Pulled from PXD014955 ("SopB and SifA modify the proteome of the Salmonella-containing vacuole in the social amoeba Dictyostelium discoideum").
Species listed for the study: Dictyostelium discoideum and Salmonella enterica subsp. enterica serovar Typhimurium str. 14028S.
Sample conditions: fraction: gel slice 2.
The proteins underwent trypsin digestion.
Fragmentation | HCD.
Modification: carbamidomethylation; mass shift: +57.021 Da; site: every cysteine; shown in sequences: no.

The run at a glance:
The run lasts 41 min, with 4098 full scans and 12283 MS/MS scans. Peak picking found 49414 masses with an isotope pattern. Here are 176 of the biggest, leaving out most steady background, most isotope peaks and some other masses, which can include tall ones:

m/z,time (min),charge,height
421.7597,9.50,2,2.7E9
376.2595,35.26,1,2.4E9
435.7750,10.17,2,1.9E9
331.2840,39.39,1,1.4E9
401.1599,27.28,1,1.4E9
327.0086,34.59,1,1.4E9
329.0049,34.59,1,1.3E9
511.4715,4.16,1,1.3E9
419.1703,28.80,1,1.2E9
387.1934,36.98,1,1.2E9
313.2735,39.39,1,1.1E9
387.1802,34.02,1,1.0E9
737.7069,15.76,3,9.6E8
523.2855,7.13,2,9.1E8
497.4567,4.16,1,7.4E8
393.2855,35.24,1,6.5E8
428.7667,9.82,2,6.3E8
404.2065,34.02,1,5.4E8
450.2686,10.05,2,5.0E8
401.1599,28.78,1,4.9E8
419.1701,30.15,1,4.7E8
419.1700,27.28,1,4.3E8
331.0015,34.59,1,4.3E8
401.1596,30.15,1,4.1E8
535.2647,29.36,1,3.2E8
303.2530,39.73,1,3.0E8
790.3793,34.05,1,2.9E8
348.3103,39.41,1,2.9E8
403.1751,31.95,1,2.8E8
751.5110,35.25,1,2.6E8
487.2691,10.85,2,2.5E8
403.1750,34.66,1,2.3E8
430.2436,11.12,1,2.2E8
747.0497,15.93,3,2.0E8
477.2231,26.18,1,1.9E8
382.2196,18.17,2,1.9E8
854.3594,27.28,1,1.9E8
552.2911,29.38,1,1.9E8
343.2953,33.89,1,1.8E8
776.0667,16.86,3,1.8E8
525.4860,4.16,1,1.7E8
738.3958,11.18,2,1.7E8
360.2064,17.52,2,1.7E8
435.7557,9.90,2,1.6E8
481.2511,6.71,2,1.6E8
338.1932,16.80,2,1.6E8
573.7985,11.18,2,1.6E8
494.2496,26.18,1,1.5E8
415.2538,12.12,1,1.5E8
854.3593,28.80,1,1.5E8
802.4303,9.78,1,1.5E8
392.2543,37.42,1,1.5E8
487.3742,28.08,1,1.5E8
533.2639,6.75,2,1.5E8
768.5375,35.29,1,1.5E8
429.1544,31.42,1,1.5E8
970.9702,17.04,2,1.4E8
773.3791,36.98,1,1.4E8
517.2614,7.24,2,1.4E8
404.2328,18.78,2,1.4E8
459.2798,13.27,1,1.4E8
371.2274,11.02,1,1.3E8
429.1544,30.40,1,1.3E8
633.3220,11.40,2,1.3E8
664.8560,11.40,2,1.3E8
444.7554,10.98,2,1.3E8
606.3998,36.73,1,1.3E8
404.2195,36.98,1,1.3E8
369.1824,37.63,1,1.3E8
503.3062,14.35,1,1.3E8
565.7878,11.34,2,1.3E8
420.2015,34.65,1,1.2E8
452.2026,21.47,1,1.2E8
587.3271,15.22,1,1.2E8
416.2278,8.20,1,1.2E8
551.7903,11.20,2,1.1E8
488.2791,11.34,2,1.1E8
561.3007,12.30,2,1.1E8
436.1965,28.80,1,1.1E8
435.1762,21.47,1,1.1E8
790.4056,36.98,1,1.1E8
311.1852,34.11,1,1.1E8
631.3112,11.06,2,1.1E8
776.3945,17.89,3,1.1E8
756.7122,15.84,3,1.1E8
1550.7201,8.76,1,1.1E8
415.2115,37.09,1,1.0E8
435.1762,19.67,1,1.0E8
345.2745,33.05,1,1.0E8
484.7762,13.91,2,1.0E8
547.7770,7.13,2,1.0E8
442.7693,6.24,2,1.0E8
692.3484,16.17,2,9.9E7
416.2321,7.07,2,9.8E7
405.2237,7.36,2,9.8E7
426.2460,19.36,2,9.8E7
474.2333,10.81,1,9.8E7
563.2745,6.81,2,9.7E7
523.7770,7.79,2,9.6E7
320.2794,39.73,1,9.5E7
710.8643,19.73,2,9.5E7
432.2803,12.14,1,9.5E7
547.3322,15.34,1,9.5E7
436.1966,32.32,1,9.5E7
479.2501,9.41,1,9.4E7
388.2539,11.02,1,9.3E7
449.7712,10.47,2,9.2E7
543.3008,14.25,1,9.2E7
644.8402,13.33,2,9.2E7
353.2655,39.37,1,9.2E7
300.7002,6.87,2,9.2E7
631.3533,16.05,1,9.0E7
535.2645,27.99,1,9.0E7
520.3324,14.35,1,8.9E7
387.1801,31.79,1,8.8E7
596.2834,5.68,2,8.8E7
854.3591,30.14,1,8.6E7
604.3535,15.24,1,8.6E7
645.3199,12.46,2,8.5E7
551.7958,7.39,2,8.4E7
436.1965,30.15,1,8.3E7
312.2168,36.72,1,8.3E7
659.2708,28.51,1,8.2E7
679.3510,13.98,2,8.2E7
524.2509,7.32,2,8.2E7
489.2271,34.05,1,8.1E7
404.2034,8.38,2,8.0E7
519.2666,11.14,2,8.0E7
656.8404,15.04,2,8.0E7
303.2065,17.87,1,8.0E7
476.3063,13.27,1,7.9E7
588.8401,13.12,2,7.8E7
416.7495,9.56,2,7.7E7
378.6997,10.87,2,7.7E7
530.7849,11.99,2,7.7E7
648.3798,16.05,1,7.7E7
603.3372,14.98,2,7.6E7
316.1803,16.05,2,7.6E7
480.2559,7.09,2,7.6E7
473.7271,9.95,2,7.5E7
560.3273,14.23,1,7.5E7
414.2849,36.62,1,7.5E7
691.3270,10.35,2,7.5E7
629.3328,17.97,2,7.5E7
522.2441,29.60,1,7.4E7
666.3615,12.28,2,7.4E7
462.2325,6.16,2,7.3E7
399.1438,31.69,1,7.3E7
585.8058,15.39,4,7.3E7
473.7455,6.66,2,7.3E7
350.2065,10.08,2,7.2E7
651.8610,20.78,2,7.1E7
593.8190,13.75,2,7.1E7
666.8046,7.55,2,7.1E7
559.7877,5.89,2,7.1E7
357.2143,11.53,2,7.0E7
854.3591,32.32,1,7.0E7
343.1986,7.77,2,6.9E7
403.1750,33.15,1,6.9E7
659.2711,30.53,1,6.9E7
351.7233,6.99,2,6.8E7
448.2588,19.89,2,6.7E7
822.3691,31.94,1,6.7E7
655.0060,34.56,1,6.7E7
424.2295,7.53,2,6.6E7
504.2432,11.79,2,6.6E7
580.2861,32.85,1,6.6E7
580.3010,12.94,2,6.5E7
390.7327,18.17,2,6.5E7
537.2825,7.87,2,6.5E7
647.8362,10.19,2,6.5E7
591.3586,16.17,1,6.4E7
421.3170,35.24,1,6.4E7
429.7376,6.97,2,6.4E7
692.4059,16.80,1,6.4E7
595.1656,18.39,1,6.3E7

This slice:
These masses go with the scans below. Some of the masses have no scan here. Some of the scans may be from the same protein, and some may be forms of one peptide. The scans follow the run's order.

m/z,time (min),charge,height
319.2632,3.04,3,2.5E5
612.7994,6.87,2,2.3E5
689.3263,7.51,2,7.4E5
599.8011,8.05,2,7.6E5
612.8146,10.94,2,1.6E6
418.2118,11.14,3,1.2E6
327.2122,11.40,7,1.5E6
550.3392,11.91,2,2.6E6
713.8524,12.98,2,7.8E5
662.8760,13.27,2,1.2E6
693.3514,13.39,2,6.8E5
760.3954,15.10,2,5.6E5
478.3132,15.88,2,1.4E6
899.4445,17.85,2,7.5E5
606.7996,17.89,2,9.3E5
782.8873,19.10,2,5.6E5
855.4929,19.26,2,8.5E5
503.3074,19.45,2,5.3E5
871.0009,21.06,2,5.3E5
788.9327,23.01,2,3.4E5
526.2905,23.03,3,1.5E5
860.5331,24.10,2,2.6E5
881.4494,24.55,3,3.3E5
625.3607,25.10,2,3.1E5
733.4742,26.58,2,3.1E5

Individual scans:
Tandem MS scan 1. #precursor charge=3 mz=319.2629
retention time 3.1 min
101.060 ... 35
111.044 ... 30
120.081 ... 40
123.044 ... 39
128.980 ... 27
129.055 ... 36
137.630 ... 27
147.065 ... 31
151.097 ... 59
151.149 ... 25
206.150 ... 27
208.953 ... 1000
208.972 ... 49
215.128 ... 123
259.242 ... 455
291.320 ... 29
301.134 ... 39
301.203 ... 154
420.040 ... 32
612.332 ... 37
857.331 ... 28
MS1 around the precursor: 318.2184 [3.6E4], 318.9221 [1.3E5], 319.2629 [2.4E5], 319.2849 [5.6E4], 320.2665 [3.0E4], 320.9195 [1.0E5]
Fragment assignments: nothing assigned
Candidates: not identified

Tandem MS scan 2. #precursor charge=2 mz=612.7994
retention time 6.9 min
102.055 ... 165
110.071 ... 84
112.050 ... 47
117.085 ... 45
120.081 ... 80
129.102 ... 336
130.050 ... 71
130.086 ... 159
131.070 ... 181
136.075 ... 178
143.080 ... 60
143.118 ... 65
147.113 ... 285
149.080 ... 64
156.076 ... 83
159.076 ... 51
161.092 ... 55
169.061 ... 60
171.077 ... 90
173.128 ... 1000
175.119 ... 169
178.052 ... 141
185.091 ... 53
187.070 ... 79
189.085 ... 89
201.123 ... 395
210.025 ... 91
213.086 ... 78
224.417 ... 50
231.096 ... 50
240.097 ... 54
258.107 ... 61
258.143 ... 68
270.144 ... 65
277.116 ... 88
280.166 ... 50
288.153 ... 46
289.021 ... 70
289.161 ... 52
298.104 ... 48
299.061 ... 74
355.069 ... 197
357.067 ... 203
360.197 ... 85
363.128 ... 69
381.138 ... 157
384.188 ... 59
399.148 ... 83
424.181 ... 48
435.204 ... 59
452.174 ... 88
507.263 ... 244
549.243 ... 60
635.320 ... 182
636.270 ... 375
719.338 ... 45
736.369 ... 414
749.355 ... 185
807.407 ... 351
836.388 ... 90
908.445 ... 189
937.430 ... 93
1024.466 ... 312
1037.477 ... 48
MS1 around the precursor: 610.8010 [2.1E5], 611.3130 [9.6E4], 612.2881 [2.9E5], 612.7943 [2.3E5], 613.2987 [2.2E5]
Fragment assignments:
m/z 147.113: y1 +K
m/z 435.204: y3 +CQ
m/z 549.243: y4 +N
m/z 636.270: y5 +S
m/z 749.355: y6 +L
m/z 836.388: y7 +S
m/z 937.430: y8 +T
m/z 1024.466: y9 +S
m/z 201.123: b2 +SL
m/z 288.153: b3 +S
m/z 129.102: y1-H2O
m/z 130.086: y1-NH3
m/z 258.143: y2-NH3
m/z 270.144: b3-H2O
m/z 173.128: a2
Candidates:
1. SLSTSLSNCQK, 99%
Probably co-isolated: EGETATQFANR/2 at m/z 612.29, with y1 175.119, b2 187.070, y2 289.161, y3 360.197, y4 507.263, y5 635.320, y6 736.369, y7 807.407

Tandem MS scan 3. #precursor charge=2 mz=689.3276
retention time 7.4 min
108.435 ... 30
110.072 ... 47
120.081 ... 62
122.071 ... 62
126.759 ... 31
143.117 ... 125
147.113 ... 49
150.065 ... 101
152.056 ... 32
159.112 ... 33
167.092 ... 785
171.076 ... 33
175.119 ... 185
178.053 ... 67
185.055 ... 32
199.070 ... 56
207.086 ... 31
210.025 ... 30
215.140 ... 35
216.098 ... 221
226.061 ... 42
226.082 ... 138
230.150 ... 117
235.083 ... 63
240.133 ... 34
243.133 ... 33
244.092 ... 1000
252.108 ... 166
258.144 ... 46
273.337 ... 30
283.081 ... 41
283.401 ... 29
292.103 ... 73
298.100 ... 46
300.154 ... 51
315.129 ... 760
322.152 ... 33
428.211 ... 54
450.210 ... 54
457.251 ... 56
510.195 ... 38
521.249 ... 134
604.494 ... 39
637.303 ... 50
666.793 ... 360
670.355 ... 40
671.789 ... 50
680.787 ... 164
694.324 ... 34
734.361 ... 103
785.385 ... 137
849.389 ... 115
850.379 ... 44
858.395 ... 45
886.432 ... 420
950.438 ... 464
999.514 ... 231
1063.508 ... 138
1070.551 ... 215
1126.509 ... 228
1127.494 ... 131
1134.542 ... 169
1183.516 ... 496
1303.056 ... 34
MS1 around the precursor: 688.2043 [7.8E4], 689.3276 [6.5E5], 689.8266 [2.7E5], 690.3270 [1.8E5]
Fragment assignments:
m/z 175.119: y1 +R
m/z 322.152: y2 +M[+15.9949]
m/z 450.210: y3 +Q
m/z 521.249: y4 +A
m/z 734.361: y6 +NV
m/z 849.389: y7 +D
m/z 950.438: y8 +T
m/z 1063.508: y9 +I
m/z 1134.542: y10 +A
m/z 244.092: b2 +NE
m/z 315.129: b3 +A
m/z 428.211: b4 +I
m/z 457.251: y4-CH4SO
m/z 785.385: y7-CH4SO
m/z 886.432: y8-CH4SO
m/z 999.514: y9-CH4SO
m/z 1070.551: y10-CH4SO
m/z 226.082: b2-H2O
m/z 298.100: b3-NH3
m/z 216.098: a2
m/z 215.140: int(IT)
Candidates:
1. NEAITDNVAQM[+15.9949]R, 99%

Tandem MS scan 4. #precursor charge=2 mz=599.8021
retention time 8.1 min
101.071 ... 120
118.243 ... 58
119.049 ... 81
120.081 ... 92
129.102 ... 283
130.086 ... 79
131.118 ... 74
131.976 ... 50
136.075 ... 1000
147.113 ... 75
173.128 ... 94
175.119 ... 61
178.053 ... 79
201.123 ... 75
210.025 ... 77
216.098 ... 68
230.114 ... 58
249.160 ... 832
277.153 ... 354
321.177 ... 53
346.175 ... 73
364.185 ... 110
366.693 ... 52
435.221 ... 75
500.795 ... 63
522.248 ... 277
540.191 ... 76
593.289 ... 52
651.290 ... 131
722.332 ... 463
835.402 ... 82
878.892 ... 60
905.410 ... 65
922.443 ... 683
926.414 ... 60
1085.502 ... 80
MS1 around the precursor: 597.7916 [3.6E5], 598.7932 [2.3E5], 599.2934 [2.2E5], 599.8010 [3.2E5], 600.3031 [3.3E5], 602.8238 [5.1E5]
Fragment assignments:
m/z 147.113: y1 +K
m/z 321.177: y3 +SS
m/z 435.221: y4 +N
m/z 522.248: y5 +S
m/z 651.290: y6 +E
m/z 722.332: y7 +A
m/z 835.402: y8 +L
m/z 922.443: y9 +S
m/z 1085.502: y10 +Y
m/z 277.153: b2 +LY
m/z 364.185: b3 +S
m/z 129.102: y1-H2O
m/z 130.086: y1-NH3
m/z 905.410: y9-NH3
m/z 346.175: b3-H2O
m/z 249.160: a2
m/z 173.128: int(SL-CO)
m/z 201.123: int(SL)
m/z 136.075: Imm-Y
Candidates:
1. LYSLAESNSSK, 99%

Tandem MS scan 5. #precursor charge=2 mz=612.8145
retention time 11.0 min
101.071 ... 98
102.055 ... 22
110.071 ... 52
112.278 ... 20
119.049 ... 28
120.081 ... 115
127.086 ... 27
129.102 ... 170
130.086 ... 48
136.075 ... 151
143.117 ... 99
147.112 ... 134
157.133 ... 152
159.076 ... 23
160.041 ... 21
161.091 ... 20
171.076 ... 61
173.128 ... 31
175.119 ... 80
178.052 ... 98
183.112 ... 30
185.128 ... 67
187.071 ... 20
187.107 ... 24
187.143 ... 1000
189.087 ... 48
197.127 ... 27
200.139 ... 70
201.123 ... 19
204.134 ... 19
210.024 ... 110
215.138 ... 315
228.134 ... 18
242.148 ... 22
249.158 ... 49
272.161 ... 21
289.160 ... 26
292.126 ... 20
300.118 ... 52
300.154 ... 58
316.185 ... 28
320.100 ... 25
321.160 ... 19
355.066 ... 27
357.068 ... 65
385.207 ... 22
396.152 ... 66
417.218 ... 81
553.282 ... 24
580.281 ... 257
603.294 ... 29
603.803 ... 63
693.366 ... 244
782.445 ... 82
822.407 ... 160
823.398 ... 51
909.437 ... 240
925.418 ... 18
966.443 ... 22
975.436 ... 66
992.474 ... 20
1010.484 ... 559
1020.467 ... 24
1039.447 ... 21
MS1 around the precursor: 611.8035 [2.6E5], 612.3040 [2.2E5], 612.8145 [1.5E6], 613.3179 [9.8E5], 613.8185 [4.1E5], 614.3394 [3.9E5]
Fragment assignments:
m/z 175.119: y1 +R
m/z 289.160: y2 +N
m/z 417.218: y3 +Q
m/z 580.281: y4 +Y
m/z 693.366: y5 +L
m/z 822.407: y6 +E
m/z 909.437: y7 +S
m/z 1010.484: y8 +T
m/z 215.138: b2 +TL
m/z 316.185: b3 +T
m/z 992.474: y8-H2O
m/z 553.282: y9-H2O++
m/z 197.127: b2-H2O
m/z 385.207: b4-H2O
m/z 187.143: a2
m/z 603.803: precursor-H2O++
m/z 161.091: int(TS-CO)
m/z 171.076: int(TS-H2O)
m/z 189.087: int(TS)
m/z 292.126: int(YQ)
m/z 101.071: Imm-Q
m/z 102.055: Imm-E
m/z 136.075: Imm-Y
Candidates:
1. TLTSELYQNR, 99%

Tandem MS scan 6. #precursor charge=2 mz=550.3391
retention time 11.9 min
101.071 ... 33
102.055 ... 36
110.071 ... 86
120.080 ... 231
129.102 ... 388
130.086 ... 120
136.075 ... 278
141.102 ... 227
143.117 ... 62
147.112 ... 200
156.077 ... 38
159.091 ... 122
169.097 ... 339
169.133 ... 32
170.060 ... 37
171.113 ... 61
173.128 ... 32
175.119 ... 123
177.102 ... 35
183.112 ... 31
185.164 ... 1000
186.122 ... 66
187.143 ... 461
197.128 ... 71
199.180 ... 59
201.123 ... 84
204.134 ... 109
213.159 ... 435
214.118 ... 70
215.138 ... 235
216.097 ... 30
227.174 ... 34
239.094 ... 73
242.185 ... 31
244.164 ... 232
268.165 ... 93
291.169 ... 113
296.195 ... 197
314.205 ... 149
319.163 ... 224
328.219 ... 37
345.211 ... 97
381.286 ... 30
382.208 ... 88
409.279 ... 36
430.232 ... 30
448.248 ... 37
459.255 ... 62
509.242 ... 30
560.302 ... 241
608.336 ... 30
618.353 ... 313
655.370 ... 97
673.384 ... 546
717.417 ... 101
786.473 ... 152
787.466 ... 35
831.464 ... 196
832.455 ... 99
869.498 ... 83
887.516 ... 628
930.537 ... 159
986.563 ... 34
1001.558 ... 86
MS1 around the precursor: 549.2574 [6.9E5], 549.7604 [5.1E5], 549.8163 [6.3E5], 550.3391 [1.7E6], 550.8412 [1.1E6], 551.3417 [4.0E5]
Fragment assignments:
m/z 147.112: y1 +K
m/z 244.164: y2 +P
m/z 345.211: y3 +T
m/z 459.255: y4 +N
m/z 560.302: y5 +T
m/z 673.384: y6 +L
m/z 786.473: y7 +I
m/z 887.516: y8 +T
m/z 213.159: b2 +LV
m/z 314.205: b3 +T
m/z 129.102: y1-H2O
m/z 130.086: y1-NH3
m/z 655.370: y6-H2O
m/z 869.498: y8-H2O
m/z 296.195: b3-H2O
m/z 409.279: b4-H2O
m/z 185.164: a2
m/z 173.128: int(VT-CO)
m/z 183.112: int(VT-H2O)
m/z 187.143: int(TI-CO)
m/z 197.128: int(TI-H2O)
m/z 199.180: int(IL-CO)
m/z 201.123: int(VT)
m/z 215.138: int(TI)
m/z 216.097: int(TN)
m/z 227.174: int(IL)
m/z 328.219: int(TIL)
Candidates:
1. LVTILTNTPK, 99%

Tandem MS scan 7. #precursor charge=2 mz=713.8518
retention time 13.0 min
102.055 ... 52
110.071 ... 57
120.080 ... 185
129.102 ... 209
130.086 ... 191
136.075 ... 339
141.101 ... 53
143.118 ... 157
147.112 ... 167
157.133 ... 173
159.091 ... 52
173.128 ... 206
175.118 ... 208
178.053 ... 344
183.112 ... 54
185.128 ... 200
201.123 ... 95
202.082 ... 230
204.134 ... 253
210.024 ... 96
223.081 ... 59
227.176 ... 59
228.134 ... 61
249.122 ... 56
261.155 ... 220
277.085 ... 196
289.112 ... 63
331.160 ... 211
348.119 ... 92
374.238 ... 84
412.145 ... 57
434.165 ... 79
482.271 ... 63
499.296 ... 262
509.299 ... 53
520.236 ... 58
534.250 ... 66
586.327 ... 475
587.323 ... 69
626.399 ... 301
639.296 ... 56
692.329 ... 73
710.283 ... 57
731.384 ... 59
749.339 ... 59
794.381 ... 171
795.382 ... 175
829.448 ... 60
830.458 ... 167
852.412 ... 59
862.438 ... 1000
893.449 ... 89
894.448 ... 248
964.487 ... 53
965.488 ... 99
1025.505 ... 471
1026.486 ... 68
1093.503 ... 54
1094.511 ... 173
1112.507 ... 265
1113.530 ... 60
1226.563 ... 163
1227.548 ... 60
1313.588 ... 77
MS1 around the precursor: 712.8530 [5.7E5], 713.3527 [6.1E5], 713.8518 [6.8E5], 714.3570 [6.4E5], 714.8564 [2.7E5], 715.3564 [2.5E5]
Fragment assignments:
m/z 175.118: y1 +R
m/z 499.296: y4 +PNL
m/z 586.327: y5 +S
m/z 862.438: y7 +FE
m/z 1025.505: y8 +Y
m/z 1226.563: y10 +NS
m/z 1313.588: y11 +S
m/z 201.123: b2 +IS
m/z 482.271: y4-NH3
m/z 1094.511: y9-H2O
m/z 183.112: b2-H2O
m/z 173.128: a2
m/z 289.112: int(SNS)
m/z 102.055: Imm-E
m/z 120.080: Imm-F
m/z 136.075: Imm-Y
Candidates:
1. ISNSYFESPNLR, 99%

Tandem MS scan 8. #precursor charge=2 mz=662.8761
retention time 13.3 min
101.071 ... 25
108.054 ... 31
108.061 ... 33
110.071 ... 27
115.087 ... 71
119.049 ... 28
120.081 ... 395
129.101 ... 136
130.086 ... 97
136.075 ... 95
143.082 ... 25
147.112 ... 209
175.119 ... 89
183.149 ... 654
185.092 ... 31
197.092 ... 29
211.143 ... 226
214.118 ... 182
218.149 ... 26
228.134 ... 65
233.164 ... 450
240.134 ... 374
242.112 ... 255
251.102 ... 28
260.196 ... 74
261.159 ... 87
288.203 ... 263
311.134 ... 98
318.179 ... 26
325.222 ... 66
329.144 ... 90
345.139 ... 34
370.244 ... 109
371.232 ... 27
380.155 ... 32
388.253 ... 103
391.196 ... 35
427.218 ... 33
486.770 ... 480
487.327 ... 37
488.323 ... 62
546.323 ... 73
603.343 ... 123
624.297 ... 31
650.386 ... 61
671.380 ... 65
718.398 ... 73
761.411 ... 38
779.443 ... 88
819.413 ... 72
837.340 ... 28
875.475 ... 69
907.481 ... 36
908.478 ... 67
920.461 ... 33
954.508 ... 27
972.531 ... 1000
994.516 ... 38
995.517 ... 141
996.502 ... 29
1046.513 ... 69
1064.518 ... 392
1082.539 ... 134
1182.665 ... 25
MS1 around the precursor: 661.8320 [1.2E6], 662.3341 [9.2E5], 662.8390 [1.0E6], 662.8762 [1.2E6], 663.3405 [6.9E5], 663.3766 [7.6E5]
Fragment assignments:
m/z 147.112: y1 +K
m/z 218.149: y2 +A
m/z 546.323: y5 +NTL
m/z 875.475: y8 +SEI
m/z 972.531: y9 +P
m/z 486.770: y9++
m/z 1182.665: y11 +PI
m/z 143.082: b2 +AA
m/z 240.134: b3 +P
m/z 994.516: b10
m/z 129.101: y1-H2O
m/z 130.086: y1-NH3
m/z 761.411: b8-H2O
m/z 115.087: a2
m/z 427.218: int(IPSE)
Candidates:
1. AAPIPSEINTLAK, 99%

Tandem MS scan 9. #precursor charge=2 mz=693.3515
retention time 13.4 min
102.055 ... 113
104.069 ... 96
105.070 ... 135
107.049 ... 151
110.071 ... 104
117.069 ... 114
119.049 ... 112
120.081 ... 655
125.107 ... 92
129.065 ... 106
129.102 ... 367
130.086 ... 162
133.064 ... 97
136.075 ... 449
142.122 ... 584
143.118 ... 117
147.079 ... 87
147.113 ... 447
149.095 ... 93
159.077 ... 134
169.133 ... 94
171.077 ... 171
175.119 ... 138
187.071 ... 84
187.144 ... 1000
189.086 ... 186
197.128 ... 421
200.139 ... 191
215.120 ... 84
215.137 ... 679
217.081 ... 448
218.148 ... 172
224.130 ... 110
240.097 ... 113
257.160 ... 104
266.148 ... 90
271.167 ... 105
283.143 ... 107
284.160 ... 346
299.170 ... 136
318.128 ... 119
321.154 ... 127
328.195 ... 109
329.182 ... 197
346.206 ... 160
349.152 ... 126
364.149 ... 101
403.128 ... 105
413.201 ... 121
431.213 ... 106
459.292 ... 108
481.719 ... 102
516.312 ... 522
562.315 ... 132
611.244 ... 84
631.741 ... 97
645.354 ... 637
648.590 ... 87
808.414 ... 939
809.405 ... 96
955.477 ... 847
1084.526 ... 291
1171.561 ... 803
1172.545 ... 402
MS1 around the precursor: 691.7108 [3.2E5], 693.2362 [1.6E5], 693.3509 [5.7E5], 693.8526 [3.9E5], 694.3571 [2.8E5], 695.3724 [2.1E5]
Fragment assignments:
m/z 147.113: y1 +K
m/z 218.148: y2 +A
m/z 346.206: y3 +Q
m/z 459.292: y4 +L
m/z 516.312: y5 +G
m/z 645.354: y6 +E
m/z 808.414: y7 +Y
m/z 955.477: y8 +F
m/z 1084.526: y9 +E
m/z 1171.561: y10 +S
m/z 215.137: b2 +LT
m/z 431.213: b4 +SE
m/z 129.102: y1-H2O
m/z 130.086: y1-NH3
m/z 200.139: y2-H2O
m/z 328.195: y3-H2O
m/z 329.182: y3-NH3
m/z 197.128: b2-H2O
m/z 284.160: b3-H2O
m/z 413.201: b4-H2O
m/z 187.144: a2
m/z 159.077: int(EG-CO)
m/z 171.077: int(TS-H2O)
m/z 187.071: int(EG)
m/z 189.086: int(TS)
m/z 217.081: int(SE)
m/z 299.170: int(GLQ)
m/z 318.128: int(TSE)
m/z 364.149: int(SEF)
m/z 102.055: Imm-E
m/z 120.081: Imm-F
m/z 136.075: Imm-Y
Candidates:
1. LTSEFYEGLQAK, 99%

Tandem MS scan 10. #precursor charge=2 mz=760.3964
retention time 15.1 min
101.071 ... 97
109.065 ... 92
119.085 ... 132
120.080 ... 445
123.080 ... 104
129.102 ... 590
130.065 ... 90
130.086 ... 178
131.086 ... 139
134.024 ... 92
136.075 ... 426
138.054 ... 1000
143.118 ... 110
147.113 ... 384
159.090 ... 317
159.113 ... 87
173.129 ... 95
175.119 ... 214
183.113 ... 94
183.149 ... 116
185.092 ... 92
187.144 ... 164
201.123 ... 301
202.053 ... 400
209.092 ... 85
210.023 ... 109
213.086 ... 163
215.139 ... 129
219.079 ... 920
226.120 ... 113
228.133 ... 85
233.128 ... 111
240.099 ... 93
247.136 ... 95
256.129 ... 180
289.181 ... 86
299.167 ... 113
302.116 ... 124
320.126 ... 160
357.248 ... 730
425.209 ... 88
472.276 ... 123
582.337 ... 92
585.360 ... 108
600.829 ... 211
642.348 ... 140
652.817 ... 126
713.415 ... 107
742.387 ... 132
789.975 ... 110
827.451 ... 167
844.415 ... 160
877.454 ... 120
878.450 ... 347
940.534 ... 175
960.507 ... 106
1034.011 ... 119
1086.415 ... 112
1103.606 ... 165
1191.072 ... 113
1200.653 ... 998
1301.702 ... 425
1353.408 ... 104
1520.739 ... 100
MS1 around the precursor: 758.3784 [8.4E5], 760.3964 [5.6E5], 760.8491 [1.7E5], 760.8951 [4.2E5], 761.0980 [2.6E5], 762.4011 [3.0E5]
Fragment assignments:
m/z 147.113: y1 +K
m/z 357.248: y3 +PI
m/z 472.276: y4 +D
m/z 585.360: y5 +I
m/z 713.415: y6 +Q
m/z 827.451: y7 +N
m/z 940.534: y8 +L
m/z 1103.606: y9 +Y
m/z 1200.653: y10 +P
m/z 600.829: y10++
m/z 1301.702: y11 +T
m/z 219.079: b2 +AM[+15.9949]
m/z 320.126: b3 +T
m/z 129.102: y1-H2O
m/z 130.086: y1-NH3
m/z 642.348: y11-H2O++
m/z 256.129: b3-CH4SO
m/z 302.116: b3-H2O
m/z 185.092: int(DP-CO)
m/z 213.086: int(DP)
m/z 228.133: int(LN)
m/z 101.071: Imm-Q
m/z 136.075: Imm-Y
Candidates:
1. AM[+15.9949]TPYLNQIDPIK, 99%

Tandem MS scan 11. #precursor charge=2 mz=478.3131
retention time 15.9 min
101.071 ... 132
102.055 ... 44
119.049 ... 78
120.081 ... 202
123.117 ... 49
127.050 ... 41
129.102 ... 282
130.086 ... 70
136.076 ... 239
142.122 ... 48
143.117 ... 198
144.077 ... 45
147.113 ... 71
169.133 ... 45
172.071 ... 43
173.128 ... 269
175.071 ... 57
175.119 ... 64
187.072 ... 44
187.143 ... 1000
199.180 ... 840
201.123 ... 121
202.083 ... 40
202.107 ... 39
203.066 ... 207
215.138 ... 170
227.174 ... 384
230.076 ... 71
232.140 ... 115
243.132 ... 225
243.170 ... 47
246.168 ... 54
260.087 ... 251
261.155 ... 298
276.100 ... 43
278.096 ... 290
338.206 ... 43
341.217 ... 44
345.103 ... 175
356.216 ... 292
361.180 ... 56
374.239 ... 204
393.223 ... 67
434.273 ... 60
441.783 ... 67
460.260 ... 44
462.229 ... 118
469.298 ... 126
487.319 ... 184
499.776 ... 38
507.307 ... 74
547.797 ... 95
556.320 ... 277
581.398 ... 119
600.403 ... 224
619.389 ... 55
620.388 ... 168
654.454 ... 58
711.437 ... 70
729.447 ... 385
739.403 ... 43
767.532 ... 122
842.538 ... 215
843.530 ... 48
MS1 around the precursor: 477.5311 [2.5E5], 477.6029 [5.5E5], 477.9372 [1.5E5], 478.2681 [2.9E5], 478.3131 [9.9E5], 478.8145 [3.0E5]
Fragment assignments:
m/z 147.113: y1 +K
m/z 261.155: y2 +N
m/z 374.239: y3 +L
m/z 487.319: y4 +L
m/z 600.403: y5 +I
m/z 729.447: y6 +E
m/z 842.538: y7 +L
m/z 227.174: b2 +IL
m/z 356.216: b3 +E
m/z 469.298: b4 +I
m/z 129.102: y1-H2O
m/z 130.086: y1-NH3
m/z 711.437: y6-H2O
m/z 338.206: b3-H2O
m/z 199.180: a2
m/z 341.217: int(LLN)
m/z 102.055: Imm-E
Candidates:
1. ILEILLNK, 99%

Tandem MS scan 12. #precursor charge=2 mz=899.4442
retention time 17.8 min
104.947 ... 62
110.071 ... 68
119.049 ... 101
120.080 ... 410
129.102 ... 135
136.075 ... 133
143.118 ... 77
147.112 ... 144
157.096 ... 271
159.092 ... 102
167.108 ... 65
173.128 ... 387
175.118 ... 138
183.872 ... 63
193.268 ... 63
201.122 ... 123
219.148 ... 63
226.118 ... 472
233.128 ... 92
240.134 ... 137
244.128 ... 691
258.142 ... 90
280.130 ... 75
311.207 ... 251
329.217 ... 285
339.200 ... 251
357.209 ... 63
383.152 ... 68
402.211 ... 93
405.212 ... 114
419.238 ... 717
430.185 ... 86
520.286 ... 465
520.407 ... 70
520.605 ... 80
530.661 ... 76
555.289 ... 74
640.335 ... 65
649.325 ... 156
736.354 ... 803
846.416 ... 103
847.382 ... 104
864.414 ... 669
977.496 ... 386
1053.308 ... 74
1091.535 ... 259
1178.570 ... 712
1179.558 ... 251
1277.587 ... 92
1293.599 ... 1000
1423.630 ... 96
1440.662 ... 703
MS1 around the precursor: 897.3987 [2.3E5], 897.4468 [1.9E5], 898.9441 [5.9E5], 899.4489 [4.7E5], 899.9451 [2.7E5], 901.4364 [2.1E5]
Fragment assignments:
m/z 175.118: y1 +R
m/z 419.238: y3 +PF
m/z 520.286: y4 +T
m/z 649.325: y5 +E
m/z 736.354: y6 +S
m/z 864.414: y7 +Q
m/z 977.496: y8 +L
m/z 1091.535: y9 +N
m/z 1178.570: y10 +S
m/z 1293.599: y11 +D
m/z 1440.662: y12 +F
m/z 157.096: b2 +VG
m/z 244.128: b3 +S
m/z 357.209: b4 +L
m/z 1277.587: b12
m/z 402.211: y3-NH3
m/z 846.416: y7-H2O
m/z 847.382: y7-NH3
m/z 1423.630: y12-NH3
m/z 226.118: b3-H2O
m/z 339.200: b4-H2O
m/z 129.102: a2
m/z 329.217: a4
m/z 173.128: int(SL-CO)
m/z 201.122: int(SL)
m/z 240.134: int(GSL-H2O)
m/z 258.142: int(GSL)
m/z 405.212: int(GSLF)
m/z 120.080: Imm-F
Candidates:
1. VGSLFDSNLQSETPFR isolated at M+1, 99%

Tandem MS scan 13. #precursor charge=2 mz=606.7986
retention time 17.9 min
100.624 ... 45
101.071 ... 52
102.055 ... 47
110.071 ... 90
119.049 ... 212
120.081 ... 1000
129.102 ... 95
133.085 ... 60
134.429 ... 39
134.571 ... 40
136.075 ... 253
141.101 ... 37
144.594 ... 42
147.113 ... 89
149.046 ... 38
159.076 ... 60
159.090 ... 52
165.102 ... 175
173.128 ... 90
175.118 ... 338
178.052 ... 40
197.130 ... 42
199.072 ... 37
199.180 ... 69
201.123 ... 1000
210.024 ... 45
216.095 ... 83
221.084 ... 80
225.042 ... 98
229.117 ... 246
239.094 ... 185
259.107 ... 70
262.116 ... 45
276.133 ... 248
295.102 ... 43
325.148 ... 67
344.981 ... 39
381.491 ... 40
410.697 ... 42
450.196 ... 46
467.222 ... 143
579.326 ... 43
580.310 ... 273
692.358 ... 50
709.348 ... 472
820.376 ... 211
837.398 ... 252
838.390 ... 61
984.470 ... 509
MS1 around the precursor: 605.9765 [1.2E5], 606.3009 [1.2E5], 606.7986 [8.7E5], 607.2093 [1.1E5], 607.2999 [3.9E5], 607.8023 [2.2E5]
Fragment assignments:
m/z 175.118: y1 +R
m/z 467.222: y3 +YE
m/z 580.310: y4 +I
m/z 709.348: y5 +E
m/z 837.398: y6 +Q
m/z 984.470: y7 +F
m/z 229.117: b2 +DI
m/z 450.196: y3-NH3
m/z 820.376: y6-NH3
m/z 410.697: y6-NH3++
m/z 201.123: a2
m/z 276.133: int(FQ)
m/z 101.071: Imm-Q
m/z 102.055: Imm-E
m/z 120.081: Imm-F
m/z 136.075: Imm-Y
Candidates:
1. DIFQEIYER, 99%

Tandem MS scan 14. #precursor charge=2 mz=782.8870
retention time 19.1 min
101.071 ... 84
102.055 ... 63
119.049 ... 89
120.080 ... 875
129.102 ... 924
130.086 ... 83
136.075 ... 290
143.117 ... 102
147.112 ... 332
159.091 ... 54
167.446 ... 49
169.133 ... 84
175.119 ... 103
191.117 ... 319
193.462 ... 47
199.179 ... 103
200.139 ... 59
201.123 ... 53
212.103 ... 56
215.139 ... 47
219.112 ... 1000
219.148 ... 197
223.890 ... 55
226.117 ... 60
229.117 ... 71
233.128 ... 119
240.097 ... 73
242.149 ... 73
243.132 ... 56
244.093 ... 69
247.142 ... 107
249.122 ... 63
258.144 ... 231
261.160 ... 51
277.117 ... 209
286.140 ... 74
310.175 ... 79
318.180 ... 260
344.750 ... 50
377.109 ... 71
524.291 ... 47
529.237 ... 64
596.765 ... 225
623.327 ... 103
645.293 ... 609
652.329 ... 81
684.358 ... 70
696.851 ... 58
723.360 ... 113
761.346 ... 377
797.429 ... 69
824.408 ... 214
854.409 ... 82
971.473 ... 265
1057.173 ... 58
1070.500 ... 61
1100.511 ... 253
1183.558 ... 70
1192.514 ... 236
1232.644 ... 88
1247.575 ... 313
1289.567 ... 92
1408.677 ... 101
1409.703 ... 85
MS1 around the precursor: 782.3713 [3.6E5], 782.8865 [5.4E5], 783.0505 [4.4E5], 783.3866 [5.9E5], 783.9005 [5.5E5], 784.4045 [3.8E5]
Fragment assignments:
m/z 147.112: y1 +K
m/z 310.175: y2 +Y
m/z 652.329: y5 +ENV
m/z 723.360: y6 +A
m/z 824.408: y7 +T
m/z 971.473: y8 +F
m/z 1100.511: y9 +E
m/z 1247.575: y10 +F
m/z 219.112: b2 +FA
m/z 318.180: b3 +V
m/z 129.102: y1-H2O
m/z 130.086: y1-NH3
m/z 191.117: a2
m/z 219.148: int(VF-CO)
m/z 244.093: int(EN)
m/z 247.142: int(VF)
m/z 249.122: int(FT)
m/z 277.117: int(FE)
m/z 102.055: Imm-E
m/z 120.080: Imm-F
m/z 136.075: Imm-Y
Candidates:
1. FAVFEFTAENVYK, 99%

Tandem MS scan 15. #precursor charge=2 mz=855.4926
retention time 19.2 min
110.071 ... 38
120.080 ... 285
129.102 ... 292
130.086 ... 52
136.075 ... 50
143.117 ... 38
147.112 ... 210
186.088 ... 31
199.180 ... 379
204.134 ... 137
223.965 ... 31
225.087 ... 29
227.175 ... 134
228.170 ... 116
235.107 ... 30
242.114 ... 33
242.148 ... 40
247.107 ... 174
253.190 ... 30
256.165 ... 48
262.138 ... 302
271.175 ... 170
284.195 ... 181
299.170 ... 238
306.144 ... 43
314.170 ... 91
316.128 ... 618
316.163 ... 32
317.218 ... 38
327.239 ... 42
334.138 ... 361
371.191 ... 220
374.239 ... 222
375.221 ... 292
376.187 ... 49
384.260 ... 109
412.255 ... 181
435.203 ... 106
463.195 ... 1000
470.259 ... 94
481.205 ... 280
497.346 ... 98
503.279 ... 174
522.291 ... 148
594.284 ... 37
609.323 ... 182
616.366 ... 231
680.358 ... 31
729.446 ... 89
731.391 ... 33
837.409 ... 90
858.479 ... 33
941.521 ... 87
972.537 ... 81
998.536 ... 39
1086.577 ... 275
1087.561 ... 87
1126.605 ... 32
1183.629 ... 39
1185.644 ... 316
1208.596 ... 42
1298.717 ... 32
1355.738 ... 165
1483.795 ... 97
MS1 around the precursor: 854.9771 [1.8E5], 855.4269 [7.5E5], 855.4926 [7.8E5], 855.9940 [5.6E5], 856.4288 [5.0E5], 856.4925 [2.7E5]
Fragment assignments:
m/z 147.112: y1 +K
m/z 204.134: y2 +G
m/z 317.218: y3 +L
m/z 374.239: y4 +G
m/z 503.279: y5 +E
m/z 616.366: y6 +I
m/z 729.446: y7 +I
m/z 858.479: y8 +E
m/z 972.537: y9 +N
m/z 1086.577: y10 +N
m/z 1185.644: y11 +V
m/z 1298.717: y12 +I
m/z 1355.738: y13 +G
m/z 1483.795: y15 +GA
m/z 227.175: b2 +LI
m/z 284.195: b3 +G
m/z 412.255: b5 +AG
m/z 129.102: y1-H2O
m/z 130.086: y1-NH3
m/z 199.180: a2
m/z 384.260: a5
m/z 186.088: int(GAG)
m/z 242.148: int(IGA)
m/z 299.170: int(IGAG)
m/z 470.259: int(NEII)
Candidates:
1. LIGAGIVNNEIIEGLGK, 99%

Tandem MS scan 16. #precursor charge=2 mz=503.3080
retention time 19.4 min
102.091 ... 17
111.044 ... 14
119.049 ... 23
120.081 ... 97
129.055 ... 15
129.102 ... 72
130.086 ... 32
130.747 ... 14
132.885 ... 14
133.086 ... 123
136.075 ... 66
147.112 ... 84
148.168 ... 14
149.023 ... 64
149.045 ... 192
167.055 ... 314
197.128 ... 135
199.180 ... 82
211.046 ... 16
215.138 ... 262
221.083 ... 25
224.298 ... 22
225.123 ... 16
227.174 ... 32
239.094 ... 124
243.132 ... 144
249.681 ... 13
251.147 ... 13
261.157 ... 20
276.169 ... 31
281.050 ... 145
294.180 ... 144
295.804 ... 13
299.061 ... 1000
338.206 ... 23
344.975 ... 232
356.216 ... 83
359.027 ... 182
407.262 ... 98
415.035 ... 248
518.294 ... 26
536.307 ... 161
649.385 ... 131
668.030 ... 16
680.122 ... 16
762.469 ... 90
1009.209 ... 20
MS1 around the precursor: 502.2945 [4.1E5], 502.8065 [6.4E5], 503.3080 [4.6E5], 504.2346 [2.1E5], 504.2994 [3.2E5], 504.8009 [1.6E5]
Fragment assignments:
m/z 147.112: y1 +K
m/z 294.180: y2 +F
m/z 407.262: y3 +I
m/z 536.307: y4 +E
m/z 649.385: y5 +I
m/z 762.469: y6 +L
m/z 243.132: b2 +EL
m/z 356.216: b3 +L
m/z 129.102: y1-H2O
m/z 130.086: y1-NH3
m/z 276.169: y2-H2O
m/z 518.294: y4-H2O
m/z 225.123: b2-H2O
m/z 338.206: b3-H2O
m/z 215.138: a2
m/z 120.081: Imm-F
Candidates:
1. ELLIEIFK isolated at M+1, 99%

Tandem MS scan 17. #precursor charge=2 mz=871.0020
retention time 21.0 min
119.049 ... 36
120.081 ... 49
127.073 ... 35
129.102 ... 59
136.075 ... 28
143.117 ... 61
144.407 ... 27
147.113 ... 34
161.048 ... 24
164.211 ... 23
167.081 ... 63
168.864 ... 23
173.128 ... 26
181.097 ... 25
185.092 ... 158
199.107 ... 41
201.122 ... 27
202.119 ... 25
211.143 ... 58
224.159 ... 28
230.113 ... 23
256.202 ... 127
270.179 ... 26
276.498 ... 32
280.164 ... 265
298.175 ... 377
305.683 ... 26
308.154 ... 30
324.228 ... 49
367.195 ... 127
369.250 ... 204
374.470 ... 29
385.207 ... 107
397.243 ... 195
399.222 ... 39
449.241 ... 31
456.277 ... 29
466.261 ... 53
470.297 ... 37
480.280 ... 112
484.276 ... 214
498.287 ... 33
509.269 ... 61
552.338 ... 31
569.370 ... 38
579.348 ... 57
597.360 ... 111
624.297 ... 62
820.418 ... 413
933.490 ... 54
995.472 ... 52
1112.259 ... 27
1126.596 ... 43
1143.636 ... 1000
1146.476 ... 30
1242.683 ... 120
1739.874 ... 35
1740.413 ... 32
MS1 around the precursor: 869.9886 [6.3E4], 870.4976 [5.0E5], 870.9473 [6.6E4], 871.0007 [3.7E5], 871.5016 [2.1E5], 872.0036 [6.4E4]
Fragment assignments:
m/z 147.113: y1 +K
m/z 509.269: y4 +TNF
m/z 624.297: y5 +D
m/z 820.418: y7 +PV
m/z 933.490: y8 +L
m/z 1143.636: y10 +PL
m/z 201.122: b2 +IS
m/z 298.175: b3 +P
m/z 385.207: b4 +S
m/z 498.287: b5 +L
m/z 597.360: b6 +V
m/z 129.102: y1-H2O
m/z 1126.596: y10-NH3
m/z 280.164: b3-H2O
m/z 367.195: b4-H2O
m/z 480.280: b5-H2O
m/z 579.348: b6-H2O
m/z 173.128: a2
m/z 270.179: a3
m/z 470.297: a5
m/z 167.081: int(SP-H2O)
m/z 185.092: int(SP)
m/z 211.143: int(PL)
m/z 324.228: int(PLL)
m/z 397.243: int(PSLV)
m/z 120.081: Imm-F
Candidates:
1. ISPSLVPLLPVDTNFK isolated at M+1, 99%

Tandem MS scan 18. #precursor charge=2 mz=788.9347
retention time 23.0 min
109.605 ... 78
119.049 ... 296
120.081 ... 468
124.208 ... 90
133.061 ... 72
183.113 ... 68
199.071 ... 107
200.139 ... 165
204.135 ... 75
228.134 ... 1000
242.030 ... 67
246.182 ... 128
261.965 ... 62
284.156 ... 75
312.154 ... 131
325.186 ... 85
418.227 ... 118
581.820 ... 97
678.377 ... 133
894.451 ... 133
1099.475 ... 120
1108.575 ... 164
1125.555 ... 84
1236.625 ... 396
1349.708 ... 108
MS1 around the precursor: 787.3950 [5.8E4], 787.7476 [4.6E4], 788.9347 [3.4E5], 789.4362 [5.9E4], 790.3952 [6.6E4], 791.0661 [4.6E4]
Fragment assignments:
m/z 246.182: y2 +VK
m/z 418.227: y4 +GD
m/z 678.377: y6 +FL
m/z 894.451: y8 +TD
m/z 1108.575: y10 +TL
m/z 1236.625: y12 +GA
m/z 1349.708: y13 +I
m/z 228.134: b2 +IN
m/z 200.139: a2
m/z 120.081: Imm-F
Candidates:
1. INIGATLTDFLGDVK, 99%

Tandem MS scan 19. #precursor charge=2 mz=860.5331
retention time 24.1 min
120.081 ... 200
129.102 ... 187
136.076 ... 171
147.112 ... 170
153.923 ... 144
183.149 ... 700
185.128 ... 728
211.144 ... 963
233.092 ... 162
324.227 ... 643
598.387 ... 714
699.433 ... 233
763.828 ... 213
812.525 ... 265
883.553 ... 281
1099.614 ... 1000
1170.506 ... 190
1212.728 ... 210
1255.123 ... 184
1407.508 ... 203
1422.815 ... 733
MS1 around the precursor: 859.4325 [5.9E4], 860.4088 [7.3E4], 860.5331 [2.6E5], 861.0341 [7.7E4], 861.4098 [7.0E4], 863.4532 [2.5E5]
Fragment assignments:
m/z 147.112: y1 +K
m/z 598.387: y5
m/z 699.433: y6 +T
m/z 812.525: y7 +L
m/z 883.553: y8 +A
m/z 1099.614: y10 +SE
m/z 1212.728: y11 +I
m/z 185.128: b2 +AL
m/z 129.102: y1-H2O
m/z 183.149: int(IP-CO)
m/z 211.144: int(IP)
m/z 324.227: int(LIP)
Candidates:
1. ALIPLISEALTPIQLK, 99%

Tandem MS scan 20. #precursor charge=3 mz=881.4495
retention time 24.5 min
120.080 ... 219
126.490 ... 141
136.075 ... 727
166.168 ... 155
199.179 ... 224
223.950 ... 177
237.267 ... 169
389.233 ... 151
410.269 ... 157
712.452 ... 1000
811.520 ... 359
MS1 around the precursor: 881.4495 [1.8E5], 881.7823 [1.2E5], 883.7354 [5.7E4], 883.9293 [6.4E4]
Fragment assignments:
m/z 389.233: y3 +LEK
m/z 712.452: y6 +PIL
m/z 811.520: y7 +V
m/z 199.179: a2
m/z 136.075: Imm-Y
Candidates:
1. LIDSEYSIGEYEASCLVPILLEK isolated at M+1, 60%

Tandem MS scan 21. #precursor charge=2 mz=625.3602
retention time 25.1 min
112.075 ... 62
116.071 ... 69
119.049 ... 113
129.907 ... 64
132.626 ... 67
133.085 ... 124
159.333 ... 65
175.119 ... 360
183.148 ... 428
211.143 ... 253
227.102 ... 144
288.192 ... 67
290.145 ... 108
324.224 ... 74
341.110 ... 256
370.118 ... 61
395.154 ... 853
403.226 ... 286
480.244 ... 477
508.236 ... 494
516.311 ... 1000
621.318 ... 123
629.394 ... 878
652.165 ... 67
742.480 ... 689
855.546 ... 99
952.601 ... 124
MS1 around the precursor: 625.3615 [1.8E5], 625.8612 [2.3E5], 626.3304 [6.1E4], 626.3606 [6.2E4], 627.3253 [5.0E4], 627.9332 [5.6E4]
Fragment assignments:
m/z 175.119: y1 +R
m/z 290.145: y2 +D
m/z 403.226: y3 +L
m/z 516.311: y4 +I
m/z 629.394: y5 +L
m/z 742.480: y6 +L
m/z 952.601: y8 +PL
m/z 395.154: b4
m/z 508.236: b5 +L
m/z 621.318: b6 +L
m/z 480.244: a5
m/z 183.148: int(PL-CO)
m/z 211.143: int(PL)
m/z 227.102: int(EP)
m/z 324.224: int(PLL)
Candidates:
1. [-17.0265]-QGEPLLLILDR, 99%

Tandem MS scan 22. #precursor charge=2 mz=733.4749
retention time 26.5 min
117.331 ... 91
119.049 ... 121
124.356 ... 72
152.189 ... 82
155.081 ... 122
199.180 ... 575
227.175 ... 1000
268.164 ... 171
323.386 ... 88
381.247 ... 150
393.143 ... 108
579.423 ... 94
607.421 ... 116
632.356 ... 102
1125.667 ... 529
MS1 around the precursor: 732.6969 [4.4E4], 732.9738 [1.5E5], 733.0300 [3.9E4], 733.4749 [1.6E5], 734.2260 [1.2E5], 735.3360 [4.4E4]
Fragment assignments:
m/z 632.356: y6
m/z 1125.667: y11
m/z 227.175: b2 +LL
m/z 607.421: b6
m/z 199.180: a2
m/z 579.423: a6
m/z 155.081: int(PG)
m/z 268.164: int(IPG)
m/z 381.247: int(LIPG)
Candidates:
1. LLIPGILLLLGDSK isolated at M+1, 55%

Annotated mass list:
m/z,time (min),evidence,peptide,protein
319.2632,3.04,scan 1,unknown,-
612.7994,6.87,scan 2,SLSTSLSNCQK,zizD
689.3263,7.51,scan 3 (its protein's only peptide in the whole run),NEAITDNVAQM[+15.9949]R,fkbp5 (rests on one peptide)
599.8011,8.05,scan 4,LYSLAESNSSK,mtaA
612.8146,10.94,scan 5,TLTSELYQNR,mtaA
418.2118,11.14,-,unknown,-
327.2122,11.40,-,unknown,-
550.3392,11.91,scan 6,LVTILTNTPK,mtaA
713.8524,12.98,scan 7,ISNSYFESPNLR,zizD
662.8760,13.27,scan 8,AAPIPSEINTLAK,mtaA
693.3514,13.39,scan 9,LTSEFYEGLQAK,mtaA
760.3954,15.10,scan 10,AM[+15.9949]TPYLNQIDPIK,mtaA
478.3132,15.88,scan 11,ILEILLNK,mtaA
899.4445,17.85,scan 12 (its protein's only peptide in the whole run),VGSLFDSNLQSETPFR isolated at M+1,fkbp5 (rests on one peptide)
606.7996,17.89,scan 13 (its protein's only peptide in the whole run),DIFQEIYER,idhM (or a close relative) (rests on one peptide)
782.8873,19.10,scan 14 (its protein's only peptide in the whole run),FAVFEFTAENVYK,mcfN (rests on one peptide)
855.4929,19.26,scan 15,LIGAGIVNNEIIEGLGK,mtaA
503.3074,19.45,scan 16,ELLIEIFK isolated at M+1,mtaA
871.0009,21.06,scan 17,ISPSLVPLLPVDTNFK isolated at M+1,zizD
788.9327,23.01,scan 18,INIGATLTDFLGDVK,mtaA
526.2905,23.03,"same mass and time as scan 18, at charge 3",INIGATLTDFLGDVK,mtaA
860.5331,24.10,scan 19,ALIPLISEALTPIQLK,mtaA
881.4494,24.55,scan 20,LIDSEYSIGEYEASCLVPILLEK isolated at M+1 (uncertain),"mtaA, if the peptide is right"
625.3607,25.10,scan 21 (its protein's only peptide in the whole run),[-17.0265]-QGEPLLLILDR,vps45 (rests on one peptide)
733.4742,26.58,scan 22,LLIPGILLLLGDSK isolated at M+1 (uncertain),"mtaA, if the peptide is right"

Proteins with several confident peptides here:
- Scans 2, 7 and 17: 3 peptides of DOCK family protein (zizD, Q55EI2). These scans cover residues 894-909, 1722-1733 and 1856-1866 of its 2162 residues.
- Scans 3 and 12: 2 peptides of FK506-binding protein 5 (fkbp5, Q54G21). These scans cover residues 195-210 and 661-672 of its 1622 residues.
- Scans 4, 5, 6, 8, 9, 10, 11, 15, 16, 18 and 19: 11 peptides of Centrosomal protein 224 (mtaA, Q1ZXQ8). These scans cover residues 197-212, 272-283, 295-304, 467-479, 559-575, 758-772, 973-985, 1223-1230, 1527-1537, 1640-1649 and 1816-1823 of its 2013 residues. Scans 20 and 22 may belong here too.